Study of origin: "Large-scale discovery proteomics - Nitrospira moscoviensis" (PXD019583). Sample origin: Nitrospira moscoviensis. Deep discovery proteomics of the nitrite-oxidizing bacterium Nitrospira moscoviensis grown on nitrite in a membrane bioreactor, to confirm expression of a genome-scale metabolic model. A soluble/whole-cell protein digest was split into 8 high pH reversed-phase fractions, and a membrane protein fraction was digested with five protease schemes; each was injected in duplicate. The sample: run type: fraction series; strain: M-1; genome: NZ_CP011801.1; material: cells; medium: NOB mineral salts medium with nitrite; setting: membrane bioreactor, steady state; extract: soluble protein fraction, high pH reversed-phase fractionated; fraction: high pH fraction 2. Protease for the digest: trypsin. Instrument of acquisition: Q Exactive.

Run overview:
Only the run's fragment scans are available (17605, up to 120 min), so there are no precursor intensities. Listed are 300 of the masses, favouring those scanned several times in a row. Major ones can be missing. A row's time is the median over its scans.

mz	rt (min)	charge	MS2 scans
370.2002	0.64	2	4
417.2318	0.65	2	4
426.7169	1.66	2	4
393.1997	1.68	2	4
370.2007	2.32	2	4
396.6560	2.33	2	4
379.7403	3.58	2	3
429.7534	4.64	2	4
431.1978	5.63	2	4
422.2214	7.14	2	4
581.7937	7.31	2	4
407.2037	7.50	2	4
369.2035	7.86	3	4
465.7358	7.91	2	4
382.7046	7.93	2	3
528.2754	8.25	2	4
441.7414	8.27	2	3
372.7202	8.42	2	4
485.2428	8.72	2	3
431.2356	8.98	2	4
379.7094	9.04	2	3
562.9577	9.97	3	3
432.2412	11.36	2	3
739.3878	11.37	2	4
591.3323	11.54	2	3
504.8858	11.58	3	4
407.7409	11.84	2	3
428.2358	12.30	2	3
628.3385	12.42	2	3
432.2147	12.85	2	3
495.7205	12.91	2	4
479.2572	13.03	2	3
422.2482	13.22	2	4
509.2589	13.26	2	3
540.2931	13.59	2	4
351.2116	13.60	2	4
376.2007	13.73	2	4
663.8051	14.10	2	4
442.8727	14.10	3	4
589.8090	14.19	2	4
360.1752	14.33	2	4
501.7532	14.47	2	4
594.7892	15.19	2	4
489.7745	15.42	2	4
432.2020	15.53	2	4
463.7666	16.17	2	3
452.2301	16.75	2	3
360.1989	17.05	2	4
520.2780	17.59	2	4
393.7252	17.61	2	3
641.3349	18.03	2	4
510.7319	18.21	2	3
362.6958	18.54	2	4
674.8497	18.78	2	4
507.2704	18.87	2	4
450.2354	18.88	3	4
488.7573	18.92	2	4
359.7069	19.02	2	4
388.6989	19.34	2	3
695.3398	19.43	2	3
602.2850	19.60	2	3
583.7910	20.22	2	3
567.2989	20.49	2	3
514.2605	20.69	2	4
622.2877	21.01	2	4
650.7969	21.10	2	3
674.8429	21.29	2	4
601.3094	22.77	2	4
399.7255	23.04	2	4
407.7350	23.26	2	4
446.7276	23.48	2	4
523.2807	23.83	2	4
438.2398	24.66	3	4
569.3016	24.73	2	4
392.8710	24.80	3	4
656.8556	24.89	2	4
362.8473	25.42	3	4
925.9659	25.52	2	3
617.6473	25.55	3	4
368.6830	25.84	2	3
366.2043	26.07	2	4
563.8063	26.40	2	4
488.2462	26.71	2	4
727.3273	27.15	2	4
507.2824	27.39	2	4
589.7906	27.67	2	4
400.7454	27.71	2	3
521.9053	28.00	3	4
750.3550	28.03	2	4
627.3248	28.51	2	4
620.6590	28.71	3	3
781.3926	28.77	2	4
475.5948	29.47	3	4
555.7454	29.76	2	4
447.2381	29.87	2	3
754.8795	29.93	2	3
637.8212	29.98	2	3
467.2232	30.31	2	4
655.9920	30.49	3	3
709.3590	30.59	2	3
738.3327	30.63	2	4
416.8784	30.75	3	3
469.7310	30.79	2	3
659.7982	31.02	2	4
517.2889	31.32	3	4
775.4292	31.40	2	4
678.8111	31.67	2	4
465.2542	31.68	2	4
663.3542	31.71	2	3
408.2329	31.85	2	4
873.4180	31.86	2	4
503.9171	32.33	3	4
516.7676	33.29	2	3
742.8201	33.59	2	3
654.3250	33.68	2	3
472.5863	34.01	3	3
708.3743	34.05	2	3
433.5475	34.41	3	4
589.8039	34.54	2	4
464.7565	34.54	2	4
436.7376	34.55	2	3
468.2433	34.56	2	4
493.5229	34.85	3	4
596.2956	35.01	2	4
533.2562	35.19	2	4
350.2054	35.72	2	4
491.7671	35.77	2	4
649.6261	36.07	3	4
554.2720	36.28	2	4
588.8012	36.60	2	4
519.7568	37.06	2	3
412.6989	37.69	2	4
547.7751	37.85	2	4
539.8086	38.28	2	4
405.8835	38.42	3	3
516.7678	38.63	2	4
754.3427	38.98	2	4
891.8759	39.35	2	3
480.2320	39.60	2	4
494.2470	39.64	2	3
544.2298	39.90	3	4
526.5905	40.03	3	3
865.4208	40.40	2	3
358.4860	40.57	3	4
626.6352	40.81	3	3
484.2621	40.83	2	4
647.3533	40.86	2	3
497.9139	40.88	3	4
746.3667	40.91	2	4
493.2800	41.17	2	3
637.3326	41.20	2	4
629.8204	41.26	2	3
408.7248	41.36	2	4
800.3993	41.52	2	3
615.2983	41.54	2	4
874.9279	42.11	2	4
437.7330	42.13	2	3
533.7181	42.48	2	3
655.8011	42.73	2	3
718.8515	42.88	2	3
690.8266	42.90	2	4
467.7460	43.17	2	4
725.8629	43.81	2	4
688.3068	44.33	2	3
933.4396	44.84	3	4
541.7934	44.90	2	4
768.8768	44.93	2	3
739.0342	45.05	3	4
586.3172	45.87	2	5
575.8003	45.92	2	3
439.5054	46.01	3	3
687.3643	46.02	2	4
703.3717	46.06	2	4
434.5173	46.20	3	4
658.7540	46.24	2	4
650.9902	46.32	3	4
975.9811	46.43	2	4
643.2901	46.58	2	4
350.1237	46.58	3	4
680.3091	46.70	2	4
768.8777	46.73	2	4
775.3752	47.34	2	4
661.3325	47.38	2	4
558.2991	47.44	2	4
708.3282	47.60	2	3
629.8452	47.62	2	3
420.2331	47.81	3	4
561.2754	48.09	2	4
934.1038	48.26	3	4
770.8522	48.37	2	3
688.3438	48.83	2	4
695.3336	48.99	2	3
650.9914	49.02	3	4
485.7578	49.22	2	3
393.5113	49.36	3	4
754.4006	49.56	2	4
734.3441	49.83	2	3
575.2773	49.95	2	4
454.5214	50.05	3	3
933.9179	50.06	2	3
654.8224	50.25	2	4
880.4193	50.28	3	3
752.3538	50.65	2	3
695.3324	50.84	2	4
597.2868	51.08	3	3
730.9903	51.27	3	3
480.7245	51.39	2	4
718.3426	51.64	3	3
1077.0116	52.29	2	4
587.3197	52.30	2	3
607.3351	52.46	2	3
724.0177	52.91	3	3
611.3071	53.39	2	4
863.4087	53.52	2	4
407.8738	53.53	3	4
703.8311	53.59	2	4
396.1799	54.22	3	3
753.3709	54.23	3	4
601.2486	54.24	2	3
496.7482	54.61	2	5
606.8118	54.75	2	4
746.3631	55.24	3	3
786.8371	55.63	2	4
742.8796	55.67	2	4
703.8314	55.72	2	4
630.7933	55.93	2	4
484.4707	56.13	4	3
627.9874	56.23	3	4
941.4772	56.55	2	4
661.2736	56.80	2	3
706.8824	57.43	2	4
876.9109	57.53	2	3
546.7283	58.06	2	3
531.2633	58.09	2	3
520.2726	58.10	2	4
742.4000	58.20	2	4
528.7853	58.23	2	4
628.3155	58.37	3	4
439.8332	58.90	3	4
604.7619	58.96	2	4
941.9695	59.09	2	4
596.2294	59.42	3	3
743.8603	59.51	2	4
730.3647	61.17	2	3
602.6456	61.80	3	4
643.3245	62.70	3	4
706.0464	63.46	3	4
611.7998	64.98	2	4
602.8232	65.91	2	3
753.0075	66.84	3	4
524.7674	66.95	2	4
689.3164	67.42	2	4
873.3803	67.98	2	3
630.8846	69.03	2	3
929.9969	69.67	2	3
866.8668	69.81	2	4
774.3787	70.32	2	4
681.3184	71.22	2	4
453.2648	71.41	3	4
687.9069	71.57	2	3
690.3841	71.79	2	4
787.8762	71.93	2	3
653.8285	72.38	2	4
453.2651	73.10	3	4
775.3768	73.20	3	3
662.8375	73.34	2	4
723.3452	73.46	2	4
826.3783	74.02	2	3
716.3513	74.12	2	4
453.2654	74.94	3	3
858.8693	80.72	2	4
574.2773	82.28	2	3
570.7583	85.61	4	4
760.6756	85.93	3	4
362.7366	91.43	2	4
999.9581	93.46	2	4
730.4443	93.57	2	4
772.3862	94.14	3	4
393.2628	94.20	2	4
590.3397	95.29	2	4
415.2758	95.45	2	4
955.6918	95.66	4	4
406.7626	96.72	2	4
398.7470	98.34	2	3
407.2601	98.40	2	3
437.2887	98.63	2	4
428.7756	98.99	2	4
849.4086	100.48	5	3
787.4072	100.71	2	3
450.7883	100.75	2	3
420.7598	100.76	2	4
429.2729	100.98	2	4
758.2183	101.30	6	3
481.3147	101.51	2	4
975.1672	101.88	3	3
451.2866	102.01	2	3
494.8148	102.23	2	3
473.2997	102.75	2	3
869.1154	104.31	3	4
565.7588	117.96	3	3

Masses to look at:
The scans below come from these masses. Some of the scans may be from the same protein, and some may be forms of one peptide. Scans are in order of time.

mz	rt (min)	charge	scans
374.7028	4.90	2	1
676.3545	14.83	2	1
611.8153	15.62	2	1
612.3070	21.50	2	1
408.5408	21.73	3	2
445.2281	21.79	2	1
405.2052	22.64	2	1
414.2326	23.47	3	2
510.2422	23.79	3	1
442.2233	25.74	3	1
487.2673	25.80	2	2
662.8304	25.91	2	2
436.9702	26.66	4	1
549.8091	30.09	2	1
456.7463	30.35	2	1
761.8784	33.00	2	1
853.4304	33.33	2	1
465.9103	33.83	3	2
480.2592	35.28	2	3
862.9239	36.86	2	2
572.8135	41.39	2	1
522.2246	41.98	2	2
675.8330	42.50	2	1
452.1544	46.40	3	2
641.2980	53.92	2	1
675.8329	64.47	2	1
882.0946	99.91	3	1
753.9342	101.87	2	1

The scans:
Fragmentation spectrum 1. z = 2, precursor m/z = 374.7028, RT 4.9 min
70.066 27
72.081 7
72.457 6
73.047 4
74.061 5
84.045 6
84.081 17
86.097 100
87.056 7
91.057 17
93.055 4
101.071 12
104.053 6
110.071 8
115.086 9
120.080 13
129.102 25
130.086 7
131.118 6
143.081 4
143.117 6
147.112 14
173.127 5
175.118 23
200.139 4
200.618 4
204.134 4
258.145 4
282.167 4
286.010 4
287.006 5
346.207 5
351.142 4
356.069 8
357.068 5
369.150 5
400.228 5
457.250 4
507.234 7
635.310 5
Peptide candidates:
* LGTMAQK	95%
What each peak is:
70.066 27 ?
72.081 7 ?
72.457 6 ?
73.047 4 ?
74.061 5 immonium T
84.045 6 immonium Q-NH3
84.081 17 immonium K-NH3
86.097 100 immonium L/I
87.056 7 ?
91.057 17 ?
93.055 4 ?
101.071 12 immonium Q
104.053 6 immonium M
110.071 8 ?
115.086 9 ?
120.080 13 ?
129.102 25 y1-H2O
130.086 7 y1-NH3
131.118 6 ?
143.081 4 ?
143.117 6 a2
147.112 14 y1
173.127 5 ?
175.118 23 ?
200.139 4 ?
200.618 4 ?
204.134 4 ?
258.145 4 y2-NH3
282.167 4 ?
286.010 4 ?
287.006 5 ?
346.207 5 y3
351.142 4 ?
356.069 8 ?
357.068 5 ?
369.150 5 ?
400.228 5 ?
457.250 4 ?
507.234 7 ?
635.310 5 y6

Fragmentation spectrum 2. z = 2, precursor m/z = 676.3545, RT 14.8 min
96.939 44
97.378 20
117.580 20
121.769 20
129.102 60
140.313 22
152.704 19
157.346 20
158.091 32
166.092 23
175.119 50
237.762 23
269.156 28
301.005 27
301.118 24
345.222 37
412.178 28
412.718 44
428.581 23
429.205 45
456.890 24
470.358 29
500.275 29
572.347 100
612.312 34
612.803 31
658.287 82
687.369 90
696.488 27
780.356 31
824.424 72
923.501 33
Peptide candidates:
* KNADVHN[Deamidated]GGIAVR	99%
What each peak is:
96.939 44 ?
97.378 20 ?
117.580 20 ?
121.769 20 ?
129.102 60 ?
140.313 22 ?
152.704 19 ?
157.346 20 ?
158.091 32 y1-NH3
166.092 23 ?
175.119 50 y1
237.762 23 ?
269.156 28 ?
301.005 27 ?
301.118 24 ?
345.222 37 y3
412.178 28 b4-NH3
412.718 44 y8^2
428.581 23 ?
429.205 45 b4
456.890 24 ?
470.358 29 ?
500.275 29 ?
572.347 100 y6
612.312 34 y12^2
612.803 31 ?
658.287 82 ?
687.369 90 y7
696.488 27 ?
780.356 31 b7
824.424 72 y8
923.501 33 y9

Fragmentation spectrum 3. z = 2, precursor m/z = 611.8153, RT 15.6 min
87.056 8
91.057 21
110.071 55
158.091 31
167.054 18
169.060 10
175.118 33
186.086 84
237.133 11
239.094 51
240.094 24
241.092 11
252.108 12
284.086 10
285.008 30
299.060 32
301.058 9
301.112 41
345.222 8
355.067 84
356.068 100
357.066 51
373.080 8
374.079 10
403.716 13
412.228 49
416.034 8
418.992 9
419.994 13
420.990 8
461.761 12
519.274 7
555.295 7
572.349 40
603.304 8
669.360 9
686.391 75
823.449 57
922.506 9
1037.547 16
Relative to scan 2, this peptide measures about 129.08 Da lighter. Recurring here: that scan's y1, y3 and y6.
Peptide candidates:
* NADVHNGGIAVR	99%
What each peak is:
87.056 8 a1
91.057 21 ?
110.071 55 immonium H
158.091 31 a2
167.054 18 ?
169.060 10 b2-NH3
175.118 33 y1
186.086 84 b2
237.133 11 internal VH
239.094 51 ?
240.094 24 ?
241.092 11 ?
252.108 12 internal HN
284.086 10 b3-NH3
285.008 30 ?
299.060 32 ?
301.058 9 ?
301.112 41 b3
345.222 8 y3
355.067 84 ?
356.068 100 ?
357.066 51 ?
373.080 8 ?
374.079 10 ?
403.716 13 y8-NH3^2
412.228 49 y8^2
416.034 8 ?
418.992 9 ?
419.994 13 ?
420.990 8 ?
461.761 12 y9^2
519.274 7 y10^2
555.295 7 ?
572.349 40 y6
603.304 8 precursor-NH3^2
669.360 9 y7-NH3
686.391 75 y7
823.449 57 y8
922.506 9 ?
1037.547 16 y10

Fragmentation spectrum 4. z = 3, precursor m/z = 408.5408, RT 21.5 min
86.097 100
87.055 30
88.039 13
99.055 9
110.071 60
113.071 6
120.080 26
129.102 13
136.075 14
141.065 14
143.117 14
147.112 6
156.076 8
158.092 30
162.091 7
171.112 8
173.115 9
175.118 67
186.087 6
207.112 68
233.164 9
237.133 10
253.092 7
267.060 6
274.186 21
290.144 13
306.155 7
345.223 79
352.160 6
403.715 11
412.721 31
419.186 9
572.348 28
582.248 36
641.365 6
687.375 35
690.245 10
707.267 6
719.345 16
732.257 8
Relative to scan 3, this peptide measures about 0.98 Da heavier. Shared peaks include that scan's b2, y1, y3 and y6. Moved by the same mass, divided by the ion's charge: that scan's y7 to 687.38, y8^2 to 412.72.
Peptide candidates:
* NADVHN[Deamidated]GGIAVR	99%
What each peak is:
86.097 100 immonium L/I
87.055 30 a1
88.039 13 immonium D
99.055 9 ?
110.071 60 immonium H
113.071 6 ?
120.080 26 ?
129.102 13 ?
136.075 14 ?
141.065 14 ?
143.117 14 internal GI-CO
147.112 6 ?
156.076 8 ?
158.092 30 a2
162.091 7 ?
171.112 8 internal GI
173.115 9 y3^2
175.118 67 y1
186.087 6 b2
207.112 68 ?
233.164 9 ?
237.133 10 internal VH
253.092 7 internal HN[Deamidated]
267.060 6 ?
274.186 21 y2
290.144 13 ?
306.155 7 ?
345.223 79 y3
352.160 6 internal DVH
403.715 11 ?
412.721 31 y8^2
419.186 9 ?
572.348 28 y6
582.248 36 ?
641.365 6 ?
687.375 35 y7
690.245 10 ?
707.267 6 ?
719.345 16 ?
732.257 8 ?

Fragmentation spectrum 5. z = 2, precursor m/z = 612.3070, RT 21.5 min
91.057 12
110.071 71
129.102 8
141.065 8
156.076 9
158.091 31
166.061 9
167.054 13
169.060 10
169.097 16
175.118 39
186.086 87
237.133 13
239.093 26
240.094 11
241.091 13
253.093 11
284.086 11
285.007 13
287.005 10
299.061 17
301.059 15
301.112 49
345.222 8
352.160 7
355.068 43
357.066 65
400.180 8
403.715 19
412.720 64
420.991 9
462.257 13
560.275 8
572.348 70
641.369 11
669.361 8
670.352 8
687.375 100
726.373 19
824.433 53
The same neutral mass as scan 4, at another charge and at about the same time. Recurring here: that scan's b2, y1, y3, y6, y7 and y8^2.
Peptide candidates:
* NADVHN[Deamidated]GGIAVR	99%
What each peak is:
91.057 12 ?
110.071 71 immonium H
129.102 8 ?
141.065 8 ?
156.076 9 ?
158.091 31 a2
166.061 9 ?
167.054 13 ?
169.060 10 b2-NH3
169.097 16 ?
175.118 39 y1
186.086 87 b2
237.133 13 internal VH
239.093 26 ?
240.094 11 ?
241.091 13 ?
253.093 11 internal HN[Deamidated]
284.086 11 b3-NH3
285.007 13 ?
287.005 10 ?
299.061 17 ?
301.059 15 ?
301.112 49 b3
345.222 8 y3
352.160 7 internal DVH
355.068 43 ?
357.066 65 ?
400.180 8 b4
403.715 19 ?
412.720 64 y8^2
420.991 9 ?
462.257 13 y9^2
560.275 8 ?
572.348 70 y6
641.369 11 ?
669.361 8 ?
670.352 8 y7-NH3
687.375 100 y7
726.373 19 ?
824.433 53 y8

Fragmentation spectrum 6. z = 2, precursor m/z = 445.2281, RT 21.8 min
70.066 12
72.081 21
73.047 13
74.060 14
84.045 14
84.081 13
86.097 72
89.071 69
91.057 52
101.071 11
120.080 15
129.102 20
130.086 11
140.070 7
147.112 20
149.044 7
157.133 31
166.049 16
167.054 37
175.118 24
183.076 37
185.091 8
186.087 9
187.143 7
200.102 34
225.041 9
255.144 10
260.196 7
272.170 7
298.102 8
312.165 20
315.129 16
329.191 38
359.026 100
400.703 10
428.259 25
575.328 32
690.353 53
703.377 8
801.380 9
Peptide candidates:
* AQDFVGPR	99%
What each peak is:
70.066 12 immonium P
72.081 21 immonium V
73.047 13 ?
74.060 14 ?
84.045 14 immonium Q-NH3
84.081 13 ?
86.097 72 ?
89.071 69 ?
91.057 52 ?
101.071 11 immonium Q
120.080 15 immonium F
129.102 20 ?
130.086 11 ?
140.070 7 ?
147.112 20 ?
149.044 7 ?
157.133 31 ?
166.049 16 ?
167.054 37 ?
175.118 24 y1
183.076 37 b2-NH3
185.091 8 ?
186.087 9 ?
187.143 7 ?
200.102 34 b2
225.041 9 ?
255.144 10 y2-NH3
260.196 7 ?
272.170 7 y2
298.102 8 b3-NH3
312.165 20 y3-NH3
315.129 16 b3
329.191 38 y3
359.026 100 ?
400.703 10 y7-H2O^2
428.259 25 y4
575.328 32 y5
690.353 53 y6
703.377 8 ?
801.380 9 y7-NH3

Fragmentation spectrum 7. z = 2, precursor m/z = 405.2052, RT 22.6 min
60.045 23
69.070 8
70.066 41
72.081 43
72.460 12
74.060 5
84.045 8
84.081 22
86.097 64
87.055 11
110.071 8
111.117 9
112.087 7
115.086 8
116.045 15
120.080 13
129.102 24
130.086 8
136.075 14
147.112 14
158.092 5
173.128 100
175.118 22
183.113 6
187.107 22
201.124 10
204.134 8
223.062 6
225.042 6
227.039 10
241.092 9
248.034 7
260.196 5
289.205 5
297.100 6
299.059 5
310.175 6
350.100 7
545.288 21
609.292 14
Peptide candidates:
* SLSDM[Oxidation]LK	75%
* SISDM[Oxidation]LK	20%
These differ only by I and L, which have the same mass.
What each peak is for the leading candidate:
60.045 23 a1
69.070 8 ?
70.066 41 ?
72.081 43 ?
72.460 12 ?
74.060 5 ?
84.045 8 ?
84.081 22 immonium K-NH3
86.097 64 immonium L/I
87.055 11 ?
110.071 8 ?
111.117 9 ?
112.087 7 ?
115.086 8 ?
116.045 15 ?
120.080 13 ?
129.102 24 y1-H2O
130.086 8 y1-NH3
136.075 14 ?
147.112 14 y1
158.092 5 ?
173.128 100 a2
175.118 22 ?
183.113 6 b2-H2O
187.107 22 ?
201.124 10 b2
204.134 8 ?
223.062 6 ?
225.042 6 ?
227.039 10 ?
241.092 9 ?
248.034 7 ?
260.196 5 y2
289.205 5 ?
297.100 6 ?
299.059 5 ?
310.175 6 ?
350.100 7 internal SDM[Oxidation]
545.288 21 ?
609.292 14 y5

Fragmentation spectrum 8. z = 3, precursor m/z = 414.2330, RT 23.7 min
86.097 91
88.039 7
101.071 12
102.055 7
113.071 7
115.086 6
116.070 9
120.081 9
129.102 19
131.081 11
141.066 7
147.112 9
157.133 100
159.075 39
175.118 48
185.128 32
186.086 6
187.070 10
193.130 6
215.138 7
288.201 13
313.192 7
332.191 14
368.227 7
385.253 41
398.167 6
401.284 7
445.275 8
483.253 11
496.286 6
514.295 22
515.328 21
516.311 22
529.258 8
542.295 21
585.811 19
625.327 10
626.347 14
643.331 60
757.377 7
Peptide candidates:
* IKDGDPVALGQK	90%
What each peak is:
86.097 91 immonium L/I
88.039 7 immonium D
101.071 12 immonium Q
102.055 7 ?
113.071 7 ?
115.086 6 ?
116.070 9 ?
120.081 9 ?
129.102 19 y1-H2O
131.081 11 ?
141.066 7 ?
147.112 9 y1
157.133 100 ?
159.075 39 ?
175.118 48 ?
185.128 32 ?
186.086 6 ?
187.070 10 ?
193.130 6 ?
215.138 7 ?
288.201 13 ?
313.192 7 ?
332.191 14 y3
368.227 7 ?
385.253 41 ?
398.167 6 ?
401.284 7 ?
445.275 8 y4
483.253 11 ?
496.286 6 ?
514.295 22 ?
515.328 21 ?
516.311 22 y5
529.258 8 b5
542.295 21 ?
585.811 19 ?
625.327 10 ?
626.347 14 ?
643.331 60 ?
757.377 7 ?

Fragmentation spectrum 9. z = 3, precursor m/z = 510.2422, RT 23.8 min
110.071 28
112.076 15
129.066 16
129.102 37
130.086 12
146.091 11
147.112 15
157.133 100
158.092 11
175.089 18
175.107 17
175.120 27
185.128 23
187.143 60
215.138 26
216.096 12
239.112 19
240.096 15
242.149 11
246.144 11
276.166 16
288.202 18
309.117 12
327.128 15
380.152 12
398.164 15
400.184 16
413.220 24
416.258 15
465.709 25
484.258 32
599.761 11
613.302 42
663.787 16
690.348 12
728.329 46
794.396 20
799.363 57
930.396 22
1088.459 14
Peptide candidates:
* ALQQSAMADEAHTR	99%
What each peak is:
110.071 28 immonium H
112.076 15 ?
129.066 16 ?
129.102 37 ?
130.086 12 ?
146.091 11 ?
147.112 15 ?
157.133 100 a2
158.092 11 y1-NH3
175.089 18 ?
175.107 17 ?
175.120 27 y1
185.128 23 b2
187.143 60 ?
215.138 26 ?
216.096 12 internal QS
239.112 19 internal HT
240.096 15 ?
242.149 11 internal LQ
246.144 11 ?
276.166 16 y2
288.202 18 ?
309.117 12 ?
327.128 15 ?
380.152 12 ?
398.164 15 ?
400.184 16 y7^2
413.220 24 y3
416.258 15 ?
465.709 25 y8^2
484.258 32 y4
599.761 11 y11-H2O^2
613.302 42 y5
663.787 16 y12-H2O^2
690.348 12 ?
728.329 46 y6
794.396 20 ?
799.363 57 y7
930.396 22 y8
1088.459 14 y10

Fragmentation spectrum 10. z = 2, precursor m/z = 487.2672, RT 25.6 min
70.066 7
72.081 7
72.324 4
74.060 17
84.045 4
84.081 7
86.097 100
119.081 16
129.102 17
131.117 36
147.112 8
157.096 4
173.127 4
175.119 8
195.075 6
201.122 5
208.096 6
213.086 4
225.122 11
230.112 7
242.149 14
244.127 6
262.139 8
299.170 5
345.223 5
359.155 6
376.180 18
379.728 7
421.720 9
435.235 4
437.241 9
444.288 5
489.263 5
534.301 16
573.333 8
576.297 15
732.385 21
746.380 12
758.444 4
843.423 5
Peptide candidates:
* LQGVSINDK	99%
What each peak is:
70.066 7 ?
72.081 7 immonium V
72.324 4 ?
74.060 17 ?
84.045 4 immonium Q-NH3
84.081 7 immonium K-NH3
86.097 100 immonium L/I
119.081 16 ?
129.102 17 y1-H2O
131.117 36 ?
147.112 8 y1
157.096 4 internal GV
173.127 4 internal SI-CO
175.119 8 ?
195.075 6 ?
201.122 5 internal SI
208.096 6 ?
213.086 4 ?
225.122 11 b2-NH3
230.112 7 ?
242.149 14 b2
244.127 6 y2-H2O
262.139 8 y2
299.170 5 b3
345.223 5 ?
359.155 6 y3-NH3
376.180 18 y3
379.728 7 ?
421.720 9 y8-H2O^2
435.235 4 ?
437.241 9 ?
444.288 5 ?
489.263 5 y4
534.301 16 ?
573.333 8 ?
576.297 15 y5
732.385 21 y7
746.380 12 ?
758.444 4 ?
843.423 5 y8-NH3

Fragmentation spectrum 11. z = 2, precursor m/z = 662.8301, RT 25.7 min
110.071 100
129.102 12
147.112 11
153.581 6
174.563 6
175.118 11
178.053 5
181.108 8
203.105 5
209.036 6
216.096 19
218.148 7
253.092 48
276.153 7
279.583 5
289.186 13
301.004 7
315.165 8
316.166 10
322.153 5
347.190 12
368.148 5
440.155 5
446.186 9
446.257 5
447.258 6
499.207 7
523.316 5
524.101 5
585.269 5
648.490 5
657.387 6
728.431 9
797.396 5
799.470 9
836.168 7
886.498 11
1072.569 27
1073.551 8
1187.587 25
Peptide candidates:
* HDGESAAVAQAIR	99%
What each peak is:
110.071 100 immonium H
129.102 12 ?
147.112 11 ?
153.581 6 ?
174.563 6 ?
175.118 11 y1
178.053 5 ?
181.108 8 ?
203.105 5 ?
209.036 6 ?
216.096 19 ?
218.148 7 ?
253.092 48 b2
276.153 7 ?
279.583 5 ?
289.186 13 ?
301.004 7 ?
315.165 8 ?
316.166 10 ?
322.153 5 ?
347.190 12 ?
368.148 5 ?
440.155 5 ?
446.186 9 ?
446.257 5 ?
447.258 6 ?
499.207 7 ?
523.316 5 ?
524.101 5 ?
585.269 5 ?
648.490 5 ?
657.387 6 y6
728.431 9 y7
797.396 5 ?
799.470 9 y8
836.168 7 ?
886.498 11 y9
1072.569 27 y11
1073.551 8 ?
1187.587 25 y12

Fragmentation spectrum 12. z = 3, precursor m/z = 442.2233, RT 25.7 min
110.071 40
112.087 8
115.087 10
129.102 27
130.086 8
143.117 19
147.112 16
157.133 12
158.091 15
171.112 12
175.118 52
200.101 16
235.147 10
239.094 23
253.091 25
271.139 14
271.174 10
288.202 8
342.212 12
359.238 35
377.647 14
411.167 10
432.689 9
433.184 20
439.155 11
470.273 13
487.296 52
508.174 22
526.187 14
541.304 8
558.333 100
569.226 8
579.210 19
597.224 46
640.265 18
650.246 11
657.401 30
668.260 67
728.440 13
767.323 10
Same neutral mass as scan 11, at another charge and at about the same time. Recurring here: scan 11's b2, y1, y6 and y7.
Peptide candidates:
* HDGESAAVAQAIR	99%
What each peak is:
110.071 40 immonium H
112.087 8 immonium R-NH3
115.087 10 ?
129.102 27 ?
130.086 8 ?
143.117 19 internal AV-CO
147.112 16 ?
157.133 12 ?
158.091 15 y1-NH3
171.112 12 internal AV
175.118 52 y1
200.101 16 internal AQ
235.147 10 ?
239.094 23 ?
253.091 25 b2
271.139 14 internal AQA
271.174 10 y2-NH3
288.202 8 y2
342.212 12 y3-NH3
359.238 35 y3
377.647 14 ?
411.167 10 ?
432.689 9 ?
433.184 20 ?
439.155 11 b4
470.273 13 y4-NH3
487.296 52 y4
508.174 22 b5-H2O
526.187 14 b5
541.304 8 y5-NH3
558.333 100 y5
569.226 8 a6
579.210 19 b6-H2O
597.224 46 b6
640.265 18 a7
650.246 11 b7-H2O
657.401 30 y6
668.260 67 b7
728.440 13 y7
767.323 10 b8

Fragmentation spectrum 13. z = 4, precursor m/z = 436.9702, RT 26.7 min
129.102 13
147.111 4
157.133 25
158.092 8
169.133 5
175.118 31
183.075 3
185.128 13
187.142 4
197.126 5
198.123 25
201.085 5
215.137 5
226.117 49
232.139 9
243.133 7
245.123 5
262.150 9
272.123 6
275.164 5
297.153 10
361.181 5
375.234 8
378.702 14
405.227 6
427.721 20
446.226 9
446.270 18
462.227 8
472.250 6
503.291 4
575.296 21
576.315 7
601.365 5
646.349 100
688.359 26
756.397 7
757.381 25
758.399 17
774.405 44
Peptide candidates:
* KPVEPDRFQDATEGR	90%
What each peak is:
129.102 13 ?
147.111 4 ?
157.133 25 ?
158.092 8 y1-NH3
169.133 5 ?
175.118 31 y1
183.075 3 ?
185.128 13 ?
187.142 4 ?
197.126 5 ?
198.123 25 ?
201.085 5 ?
215.137 5 ?
226.117 49 ?
232.139 9 y2
243.133 7 ?
245.123 5 ?
262.150 9 ?
272.123 6 ?
275.164 5 ?
297.153 10 ?
361.181 5 y3
375.234 8 ?
378.702 14 ?
405.227 6 ?
427.721 20 ?
446.226 9 ?
446.270 18 ?
462.227 8 y4
472.250 6 ?
503.291 4 ?
575.296 21 ?
576.315 7 ?
601.365 5 ?
646.349 100 ?
688.359 26 ?
756.397 7 ?
757.381 25 ?
758.399 17 ?
774.405 44 ?

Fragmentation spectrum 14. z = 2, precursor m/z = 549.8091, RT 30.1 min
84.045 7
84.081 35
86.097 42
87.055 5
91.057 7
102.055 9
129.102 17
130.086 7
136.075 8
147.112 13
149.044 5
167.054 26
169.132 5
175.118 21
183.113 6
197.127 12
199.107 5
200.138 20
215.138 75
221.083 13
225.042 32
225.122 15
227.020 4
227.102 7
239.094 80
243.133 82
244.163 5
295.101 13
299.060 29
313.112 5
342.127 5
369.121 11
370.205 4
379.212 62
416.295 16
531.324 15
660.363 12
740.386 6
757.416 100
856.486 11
Peptide candidates:
* ELVPEDKLR	99%
What each peak is:
84.045 7 immonium E-H2O
84.081 35 immonium K-NH3
86.097 42 immonium L/I
87.055 5 ?
91.057 7 ?
102.055 9 a1
129.102 17 ?
130.086 7 ?
136.075 8 ?
147.112 13 ?
149.044 5 ?
167.054 26 ?
169.132 5 internal VP-CO
175.118 21 y1
183.113 6 ?
197.127 12 internal VP
199.107 5 internal PE-CO
200.138 20 ?
215.138 75 a2
221.083 13 ?
225.042 32 ?
225.122 15 b2-H2O
227.020 4 ?
227.102 7 internal PE
239.094 80 ?
243.133 82 b2
244.163 5 ?
295.101 13 ?
299.060 29 ?
313.112 5 ?
342.127 5 internal PED
369.121 11 ?
370.205 4 y6-H2O^2
379.212 62 y6^2
416.295 16 y3
531.324 15 y4
660.363 12 y5
740.386 6 y6-NH3
757.416 100 y6
856.486 11 y7

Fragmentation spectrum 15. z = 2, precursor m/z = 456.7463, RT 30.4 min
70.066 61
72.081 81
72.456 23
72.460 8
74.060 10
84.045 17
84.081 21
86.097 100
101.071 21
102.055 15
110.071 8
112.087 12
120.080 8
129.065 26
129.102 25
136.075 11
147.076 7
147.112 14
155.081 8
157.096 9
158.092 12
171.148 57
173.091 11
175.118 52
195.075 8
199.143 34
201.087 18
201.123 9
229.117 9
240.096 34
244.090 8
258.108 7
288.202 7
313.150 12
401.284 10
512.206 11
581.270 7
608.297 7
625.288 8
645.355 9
Peptide candidates:
* [Gln->pyro-Glu]-QREDLLR	99%
What each peak is:
70.066 61 ?
72.081 81 ?
72.456 23 ?
72.460 8 ?
74.060 10 ?
84.045 17 a1
84.081 21 ?
86.097 100 immonium L/I
101.071 21 immonium Q
102.055 15 immonium E
110.071 8 ?
112.087 12 immonium R-NH3
120.080 8 ?
129.065 26 ?
129.102 25 ?
136.075 11 ?
147.076 7 ?
147.112 14 ?
155.081 8 ?
157.096 9 ?
158.092 12 y1-NH3
171.148 57 ?
173.091 11 ?
175.118 52 y1
195.075 8 ?
199.143 34 ?
201.087 18 ?
201.123 9 ?
229.117 9 ?
240.096 34 ?
244.090 8 ?
258.108 7 ?
288.202 7 y2
313.150 12 b5^2
401.284 10 y3
512.206 11 b4
581.270 7 ?
608.297 7 ?
625.288 8 b5
645.355 9 y5

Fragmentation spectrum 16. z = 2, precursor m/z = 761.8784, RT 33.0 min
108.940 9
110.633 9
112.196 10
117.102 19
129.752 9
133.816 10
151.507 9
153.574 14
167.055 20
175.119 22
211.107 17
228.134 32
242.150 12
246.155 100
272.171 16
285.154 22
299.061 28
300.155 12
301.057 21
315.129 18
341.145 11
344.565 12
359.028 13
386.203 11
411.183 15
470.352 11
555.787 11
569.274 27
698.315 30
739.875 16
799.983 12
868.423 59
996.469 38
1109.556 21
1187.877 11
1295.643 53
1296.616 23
Peptide candidates:
* VQGELQGIEHADAR	99%
What each peak is:
108.940 9 ?
110.633 9 ?
112.196 10 ?
117.102 19 ?
129.752 9 ?
133.816 10 ?
151.507 9 ?
153.574 14 ?
167.055 20 ?
175.119 22 y1
211.107 17 b2-NH3
228.134 32 b2
242.150 12 internal LQ
246.155 100 y2
272.171 16 ?
285.154 22 b3
299.061 28 ?
300.155 12 internal GEL
301.057 21 ?
315.129 18 internal QGE
341.145 11 ?
344.565 12 ?
359.028 13 ?
386.203 11 ?
411.183 15 ?
470.352 11 ?
555.787 11 ?
569.274 27 y5
698.315 30 y6
739.875 16 ?
799.983 12 ?
868.423 59 y8
996.469 38 y9
1109.556 21 y10
1187.877 11 ?
1295.643 53 y12
1296.616 23 ?

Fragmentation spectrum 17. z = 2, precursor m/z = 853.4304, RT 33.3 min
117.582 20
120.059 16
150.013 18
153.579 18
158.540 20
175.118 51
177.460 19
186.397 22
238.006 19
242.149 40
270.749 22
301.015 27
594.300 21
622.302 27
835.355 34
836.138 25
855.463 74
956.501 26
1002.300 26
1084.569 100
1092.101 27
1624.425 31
Peptide candidates:
* LQADGHGATPNVAAVER	90%
What each peak is:
117.582 20 ?
120.059 16 ?
150.013 18 ?
153.579 18 ?
158.540 20 ?
175.118 51 y1
177.460 19 ?
186.397 22 ?
238.006 19 ?
242.149 40 b2
270.749 22 ?
301.015 27 ?
594.300 21 ?
622.302 27 ?
835.355 34 ?
836.138 25 ?
855.463 74 y8
956.501 26 ?
1002.300 26 ?
1084.569 100 y11
1092.101 27 ?
1624.425 31 ?

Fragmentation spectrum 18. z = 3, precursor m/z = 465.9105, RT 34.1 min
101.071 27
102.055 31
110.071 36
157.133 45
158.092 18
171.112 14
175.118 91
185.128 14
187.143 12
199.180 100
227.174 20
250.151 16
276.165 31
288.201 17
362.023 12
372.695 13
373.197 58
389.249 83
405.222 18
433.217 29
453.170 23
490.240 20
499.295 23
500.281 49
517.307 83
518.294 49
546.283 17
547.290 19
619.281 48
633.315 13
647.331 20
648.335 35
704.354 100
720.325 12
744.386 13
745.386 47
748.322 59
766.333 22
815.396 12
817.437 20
Peptide candidates:
* EAIHGEEIQTLR	90%
What each peak is:
101.071 27 immonium Q
102.055 31 a1
110.071 36 immonium H
157.133 45 internal AI-CO
158.092 18 y1-NH3
171.112 14 ?
175.118 91 y1
185.128 14 internal AI
187.143 12 ?
199.180 100 ?
227.174 20 ?
250.151 16 y4-H2O^2
276.165 31 ?
288.201 17 y2
362.023 12 ?
372.695 13 ?
373.197 58 ?
389.249 83 y3
405.222 18 ?
433.217 29 b4-H2O
453.170 23 internal HGEE
490.240 20 b5-H2O
499.295 23 y4-H2O
500.281 49 y4-NH3
517.307 83 y4
518.294 49 ?
546.283 17 ?
547.290 19 ?
619.281 48 b6-H2O
633.315 13 ?
647.331 20 ?
648.335 35 ?
704.354 100 ?
720.325 12 ?
744.386 13 ?
745.386 47 ?
748.322 59 b7-H2O
766.333 22 b7
815.396 12 ?
817.437 20 ?

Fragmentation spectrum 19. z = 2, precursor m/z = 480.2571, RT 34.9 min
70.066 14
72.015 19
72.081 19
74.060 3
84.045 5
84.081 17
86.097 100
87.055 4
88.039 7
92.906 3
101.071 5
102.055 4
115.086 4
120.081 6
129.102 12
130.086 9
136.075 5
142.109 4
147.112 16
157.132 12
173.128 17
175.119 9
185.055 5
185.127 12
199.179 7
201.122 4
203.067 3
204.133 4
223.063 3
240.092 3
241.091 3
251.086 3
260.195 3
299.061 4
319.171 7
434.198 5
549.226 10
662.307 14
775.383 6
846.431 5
Peptide candidates:
* IAIIDDSGR	99%
What each peak is:
70.066 14 ?
72.015 19 ?
72.081 19 ?
74.060 3 ?
84.045 5 ?
84.081 17 ?
86.097 100 immonium L/I
87.055 4 ?
88.039 7 immonium D
92.906 3 ?
101.071 5 ?
102.055 4 ?
115.086 4 ?
120.081 6 ?
129.102 12 ?
130.086 9 ?
136.075 5 ?
142.109 4 ?
147.112 16 ?
157.132 12 a2
173.128 17 ?
175.119 9 y1
185.055 5 internal DS-H2O
185.127 12 b2
199.179 7 ?
201.122 4 ?
203.067 3 internal DS
204.133 4 ?
223.063 3 ?
240.092 3 ?
241.091 3 ?
251.086 3 ?
260.195 3 ?
299.061 4 ?
319.171 7 y3
434.198 5 y4
549.226 10 y5
662.307 14 y6
775.383 6 y7
846.431 5 y8

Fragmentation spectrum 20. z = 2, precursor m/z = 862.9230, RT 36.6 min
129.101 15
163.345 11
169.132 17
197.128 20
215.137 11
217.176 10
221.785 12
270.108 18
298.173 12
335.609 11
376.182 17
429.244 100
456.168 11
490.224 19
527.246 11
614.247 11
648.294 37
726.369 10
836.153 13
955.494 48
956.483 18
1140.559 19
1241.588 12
Peptide candidates:
* ATDPVTGQPLSNDPGQK	90%
What each peak is:
129.101 15 y1-H2O
163.345 11 ?
169.132 17 internal PV-CO
197.128 20 internal PV
215.137 11 ?
217.176 10 ?
221.785 12 ?
270.108 18 b3-H2O
298.173 12 internal PVT
335.609 11 ?
376.182 17 ?
429.244 100 y4
456.168 11 ?
490.224 19 ?
527.246 11 y5-NH3
614.247 11 ?
648.294 37 ?
726.369 10 ?
836.153 13 ?
955.494 48 y9
956.483 18 ?
1140.559 19 y11
1241.588 12 y12

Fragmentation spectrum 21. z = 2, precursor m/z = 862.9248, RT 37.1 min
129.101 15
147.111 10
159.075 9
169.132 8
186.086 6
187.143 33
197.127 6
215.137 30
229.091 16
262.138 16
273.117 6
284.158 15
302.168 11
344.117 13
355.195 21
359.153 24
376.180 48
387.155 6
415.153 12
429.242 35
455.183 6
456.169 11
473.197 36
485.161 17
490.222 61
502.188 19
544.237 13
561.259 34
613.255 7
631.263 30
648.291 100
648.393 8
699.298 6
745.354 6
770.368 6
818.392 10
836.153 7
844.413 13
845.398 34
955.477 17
Peptide candidates:
* ATDPVTGQPLSNDPGQK	90%
What each peak is:
129.101 15 y1-H2O
147.111 10 y1
159.075 9 ?
169.132 8 ?
186.086 6 ?
187.143 33 ?
197.127 6 ?
215.137 30 ?
229.091 16 ?
262.138 16 ?
273.117 6 ?
284.158 15 ?
302.168 11 ?
344.117 13 ?
355.195 21 ?
359.153 24 ?
376.180 48 ?
387.155 6 ?
415.153 12 ?
429.242 35 y4
455.183 6 ?
456.169 11 ?
473.197 36 ?
485.161 17 ?
490.222 61 ?
502.188 19 ?
544.237 13 ?
561.259 34 ?
613.255 7 ?
631.263 30 ?
648.291 100 ?
648.393 8 ?
699.298 6 ?
745.354 6 y7
770.368 6 b8
818.392 10 y16-H2O^2
836.153 7 ?
844.413 13 ?
845.398 34 ?
955.477 17 y9

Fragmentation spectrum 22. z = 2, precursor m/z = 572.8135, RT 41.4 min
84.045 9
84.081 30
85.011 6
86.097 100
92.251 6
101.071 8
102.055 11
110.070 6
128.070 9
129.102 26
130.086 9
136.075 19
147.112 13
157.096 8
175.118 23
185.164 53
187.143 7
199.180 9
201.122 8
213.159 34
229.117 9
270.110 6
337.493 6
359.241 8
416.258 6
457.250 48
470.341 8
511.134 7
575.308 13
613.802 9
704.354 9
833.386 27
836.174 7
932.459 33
Peptide candidates:
* VLVEESELAR	99%
What each peak is:
84.045 9 immonium E-H2O
84.081 30 ?
85.011 6 ?
86.097 100 immonium L/I
92.251 6 ?
101.071 8 ?
102.055 11 immonium E
110.070 6 ?
128.070 9 ?
129.102 26 ?
130.086 9 ?
136.075 19 ?
147.112 13 ?
157.096 8 ?
175.118 23 y1
185.164 53 a2
187.143 7 ?
199.180 9 ?
201.122 8 internal VE-CO
213.159 34 b2
229.117 9 internal VE
270.110 6 ?
337.493 6 ?
359.241 8 y3
416.258 6 ?
457.250 48 ?
470.341 8 ?
511.134 7 ?
575.308 13 y5
613.802 9 ?
704.354 9 y6
833.386 27 y7
836.174 7 ?
932.459 33 y8

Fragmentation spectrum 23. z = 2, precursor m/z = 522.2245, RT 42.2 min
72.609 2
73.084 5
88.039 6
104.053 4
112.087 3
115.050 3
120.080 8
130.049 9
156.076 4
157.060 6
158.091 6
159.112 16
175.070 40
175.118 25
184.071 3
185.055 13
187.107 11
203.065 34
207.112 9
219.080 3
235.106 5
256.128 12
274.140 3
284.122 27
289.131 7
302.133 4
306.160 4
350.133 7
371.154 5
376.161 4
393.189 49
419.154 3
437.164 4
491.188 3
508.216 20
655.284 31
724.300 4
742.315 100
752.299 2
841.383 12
Peptide candidates:
* DSVSFDSMR	99%
What each peak is:
72.609 2 ?
73.084 5 ?
88.039 6 a1
104.053 4 immonium M
112.087 3 immonium R-NH3
115.050 3 ?
120.080 8 immonium F
130.049 9 ?
156.076 4 ?
157.060 6 ?
158.091 6 y1-NH3
159.112 16 internal SV-CO
175.070 40 a2
175.118 25 y1
184.071 3 ?
185.055 13 b2-H2O
187.107 11 internal SV
203.065 34 b2
207.112 9 internal SF-CO
219.080 3 internal SM
235.106 5 internal SF
256.128 12 ?
274.140 3 a3
284.122 27 b3-H2O
289.131 7 y2-NH3
302.133 4 b3
306.160 4 y2
350.133 7 internal SFD
371.154 5 b4-H2O
376.161 4 y3-NH3
393.189 49 y3
419.154 3 ?
437.164 4 internal SFDS
491.188 3 y4-NH3
508.216 20 y4
655.284 31 y5
724.300 4 y6-H2O
742.315 100 y6
752.299 2 ?
841.383 12 y7

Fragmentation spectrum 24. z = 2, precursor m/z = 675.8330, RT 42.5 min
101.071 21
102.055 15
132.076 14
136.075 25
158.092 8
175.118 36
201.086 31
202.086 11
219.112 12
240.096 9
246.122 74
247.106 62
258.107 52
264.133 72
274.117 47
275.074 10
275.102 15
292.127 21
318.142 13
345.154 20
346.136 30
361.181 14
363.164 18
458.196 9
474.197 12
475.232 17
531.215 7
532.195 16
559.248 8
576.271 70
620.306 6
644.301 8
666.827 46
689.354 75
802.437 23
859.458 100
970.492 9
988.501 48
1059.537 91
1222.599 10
Peptide candidates:
* QYAEGLITNGER	99%
What each peak is:
101.071 21 a1
102.055 15 immonium E
132.076 14 ?
136.075 25 immonium Y
158.092 8 y1-NH3
175.118 36 y1
201.086 31 internal AE
202.086 11 ?
219.112 12 ?
240.096 9 internal AEG-H2O
246.122 74 ?
247.106 62 ?
258.107 52 internal AEG
264.133 72 a2
274.117 47 b2-H2O
275.074 10 ?
275.102 15 b2-NH3
292.127 21 b2
318.142 13 ?
345.154 20 b3-H2O
346.136 30 b3-NH3
361.181 14 y3
363.164 18 b3
458.196 9 y4-NH3
474.197 12 b4-H2O
475.232 17 ?
531.215 7 b5-H2O
532.195 16 b5-NH3
559.248 8 y5-NH3
576.271 70 y5
620.306 6 ?
644.301 8 b6-H2O
666.827 46 precursor-H2O^2
689.354 75 y6
802.437 23 y7
859.458 100 y8
970.492 9 y9-H2O
988.501 48 y9
1059.537 91 y10
1222.599 10 y11

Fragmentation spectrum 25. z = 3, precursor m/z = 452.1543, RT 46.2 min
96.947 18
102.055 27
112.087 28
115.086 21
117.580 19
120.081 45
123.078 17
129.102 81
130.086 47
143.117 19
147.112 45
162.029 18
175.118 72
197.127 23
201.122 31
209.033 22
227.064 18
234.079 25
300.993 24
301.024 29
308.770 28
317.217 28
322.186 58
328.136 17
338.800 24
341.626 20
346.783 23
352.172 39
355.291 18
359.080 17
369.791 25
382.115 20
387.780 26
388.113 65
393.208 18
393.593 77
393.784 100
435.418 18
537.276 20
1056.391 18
Peptide candidates: no reliable match

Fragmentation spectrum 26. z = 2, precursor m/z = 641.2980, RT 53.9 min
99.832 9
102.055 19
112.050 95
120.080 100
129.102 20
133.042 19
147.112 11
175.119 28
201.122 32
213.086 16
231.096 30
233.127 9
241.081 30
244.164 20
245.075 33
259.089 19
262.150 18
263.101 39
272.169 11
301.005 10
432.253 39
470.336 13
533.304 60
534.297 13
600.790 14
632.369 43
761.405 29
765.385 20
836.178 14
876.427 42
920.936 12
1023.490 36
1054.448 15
Peptide candidates:
* EEFDEVTGLSR	99%
What each peak is:
99.832 9 ?
102.055 19 a1
112.050 95 ?
120.080 100 immonium F
129.102 20 ?
133.042 19 ?
147.112 11 ?
175.119 28 y1
201.122 32 internal VT
213.086 16 ?
231.096 30 a2
233.127 9 ?
241.081 30 b2-H2O
244.164 20 ?
245.075 33 internal DE
259.089 19 b2
262.150 18 y2
263.101 39 internal FD
272.169 11 ?
301.005 10 ?
432.253 39 y4
470.336 13 ?
533.304 60 y5
534.297 13 ?
600.790 14 ?
632.369 43 y6
761.405 29 y7
765.385 20 ?
836.178 14 ?
876.427 42 y8
920.936 12 ?
1023.490 36 y9
1054.448 15 ?

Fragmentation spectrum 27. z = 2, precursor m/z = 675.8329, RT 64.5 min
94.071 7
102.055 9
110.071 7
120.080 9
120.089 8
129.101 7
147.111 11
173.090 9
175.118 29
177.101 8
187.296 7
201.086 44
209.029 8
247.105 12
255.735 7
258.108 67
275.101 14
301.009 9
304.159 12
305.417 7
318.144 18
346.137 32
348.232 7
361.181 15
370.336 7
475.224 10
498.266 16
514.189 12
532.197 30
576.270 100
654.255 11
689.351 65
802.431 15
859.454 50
The same precursor as scan 24, but 22 min later. Shared peaks include scan 24's y1, y3, y5, y6, y7 and y8.
Peptide candidates:
* QYAEGLITNGER	99%
What each peak is:
94.071 7 ?
102.055 9 immonium E
110.071 7 ?
120.080 9 ?
120.089 8 ?
129.101 7 ?
147.111 11 ?
173.090 9 internal AE-CO
175.118 29 y1
177.101 8 ?
187.296 7 ?
201.086 44 internal AE
209.029 8 ?
247.105 12 ?
255.735 7 ?
258.108 67 internal AEG
275.101 14 b2-NH3
301.009 9 ?
304.159 12 y2
305.417 7 ?
318.144 18 ?
346.137 32 b3-NH3
348.232 7 ?
361.181 15 y3
370.336 7 ?
475.224 10 y4
498.266 16 ?
514.189 12 ?
532.197 30 b5-NH3
576.270 100 y5
654.255 11 ?
689.351 65 y6
802.431 15 y7
859.454 50 y8

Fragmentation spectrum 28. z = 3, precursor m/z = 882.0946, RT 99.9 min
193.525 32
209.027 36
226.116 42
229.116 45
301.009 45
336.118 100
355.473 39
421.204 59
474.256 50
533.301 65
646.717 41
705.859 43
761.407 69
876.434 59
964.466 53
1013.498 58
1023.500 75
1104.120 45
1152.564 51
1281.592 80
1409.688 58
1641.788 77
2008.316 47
Against scan 26, the neutral mass is about 1362.68 Da heavier. Recurring here: that scan's y5, y7, y8 and y9.
Peptide candidates:
* VAYGDIVEGVTMKEEFDEVTGLSR	90%
What each peak is:
193.525 32 ?
209.027 36 ?
226.116 42 ?
229.116 45 internal DI
301.009 45 ?
336.118 100 internal YGD
355.473 39 ?
421.204 59 ?
474.256 50 ?
533.301 65 y5
646.717 41 ?
705.859 43 ?
761.407 69 y7
876.434 59 y8
964.466 53 ?
1013.498 58 y18^2
1023.500 75 y9
1104.120 45 ?
1152.564 51 y10
1281.592 80 y11
1409.688 58 y12
1641.788 77 y14
2008.316 47 ?

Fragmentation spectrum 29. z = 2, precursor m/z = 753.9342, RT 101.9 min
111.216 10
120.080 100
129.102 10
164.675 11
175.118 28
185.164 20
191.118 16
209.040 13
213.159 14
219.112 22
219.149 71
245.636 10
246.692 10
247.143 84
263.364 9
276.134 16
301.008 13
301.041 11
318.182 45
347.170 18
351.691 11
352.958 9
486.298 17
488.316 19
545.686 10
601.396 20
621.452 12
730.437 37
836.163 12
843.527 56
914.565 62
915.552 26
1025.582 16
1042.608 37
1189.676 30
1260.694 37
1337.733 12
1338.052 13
Peptide candidates:
* VFAFQAIEISLLR	99%
What each peak is:
111.216 10 ?
120.080 100 immonium F
129.102 10 ?
164.675 11 ?
175.118 28 y1
185.164 20 ?
191.118 16 internal FA-CO
209.040 13 ?
213.159 14 ?
219.112 22 internal FA
219.149 71 a2
245.636 10 ?
246.692 10 ?
247.143 84 b2
263.364 9 ?
276.134 16 internal FQ
301.008 13 ?
301.041 11 ?
318.182 45 b3
347.170 18 internal AFQ
351.691 11 ?
352.958 9 ?
486.298 17 ?
488.316 19 y4
545.686 10 ?
601.396 20 y5
621.452 12 ?
730.437 37 y6
836.163 12 ?
843.527 56 y7
914.565 62 y8
915.552 26 ?
1025.582 16 y9-NH3
1042.608 37 y9
1189.676 30 y10
1260.694 37 ?
1337.733 12 ?
1338.052 13 ?

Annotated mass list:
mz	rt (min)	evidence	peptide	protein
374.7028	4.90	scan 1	LGTMAQK	glyS
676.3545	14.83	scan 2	KNADVHN[Deamidated]GGIAVR	rpoC
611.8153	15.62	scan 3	NADVHNGGIAVR	rpoC
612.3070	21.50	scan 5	NADVHN[Deamidated]GGIAVR	rpoC
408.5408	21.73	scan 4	NADVHN[Deamidated]GGIAVR	rpoC
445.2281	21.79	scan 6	AQDFVGPR	recN
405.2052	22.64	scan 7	SLSDM[Oxidation]LK (I or L uncertain)	rpoC
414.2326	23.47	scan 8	IKDGDPVALGQK	rpoC
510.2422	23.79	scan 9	ALQQSAMADEAHTR	Uncharacterized protein (A0A0K2GI11)
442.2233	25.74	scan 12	HDGESAAVAQAIR	glyS
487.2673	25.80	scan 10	LQGVSINDK	rpoC
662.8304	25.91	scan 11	HDGESAAVAQAIR	glyS
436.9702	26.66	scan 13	KPVEPDRFQDATEGR	glyS
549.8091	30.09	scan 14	ELVPEDKLR	rpoC
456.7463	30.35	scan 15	[Gln->pyro-Glu]-QREDLLR	recN
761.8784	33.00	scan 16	VQGELQGIEHADAR	recN
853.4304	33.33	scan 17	LQADGHGATPNVAAVER	recN
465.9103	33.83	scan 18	EAIHGEEIQTLR	manB
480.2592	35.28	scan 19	IAIIDDSGR	rpoC
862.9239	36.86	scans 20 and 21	ATDPVTGQPLSNDPGQK	Uncharacterized protein (A0A0K2GI11)
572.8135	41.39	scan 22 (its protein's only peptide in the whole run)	VLVEESELAR	DUF2007 domain-containing protein (A0A0K2GCU9) (rests on one peptide)
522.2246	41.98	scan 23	DSVSFDSMR	rpoC
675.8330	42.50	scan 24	QYAEGLITNGER	rpoC
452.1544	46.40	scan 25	no label	-
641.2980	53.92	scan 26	EEFDEVTGLSR	rpoC
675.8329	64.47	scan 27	QYAEGLITNGER	rpoC
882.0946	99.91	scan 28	VAYGDIVEGVTMKEEFDEVTGLSR	rpoC
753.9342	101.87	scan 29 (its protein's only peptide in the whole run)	VFAFQAIEISLLR	Uncharacterized protein (A0A0K2GB17) (rests on one peptide)

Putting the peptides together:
- Scans 1, 11, 12 and 13: 3 peptides of Glycine--tRNA ligase beta subunit (glyS, A0A0K2GG37). These scans cover residues 389-395, 454-466 and 643-657 of its 736 residues.
- Scans 2, 3, 4, 5, 7, 8, 10, 14, 19, 23, 24, 26, 27 and 28: 11 peptides of DNA-directed RNA polymerase subunit beta' (rpoC, A0A0K2G9J9). These scans cover residues 13-21, 158-166, 327-333, 655-666, 949-961, 976-984, 999-1010, 1029-1052 and 1232-1240 of its 1395 residues.
- Scans 6, 15, 16 and 17: 4 peptides of DNA repair protein RecN (recN, A0A0K2GA97). These scans cover residues 82-89, 187-193, 236-252 and 330-343 of its 559 residues.
- Scans 9, 20 and 21: 2 peptides of Uncharacterized protein (NITMOv2_4107, A0A0K2GI11). These scans cover residues 38-54 and 61-74 of its 118 residues.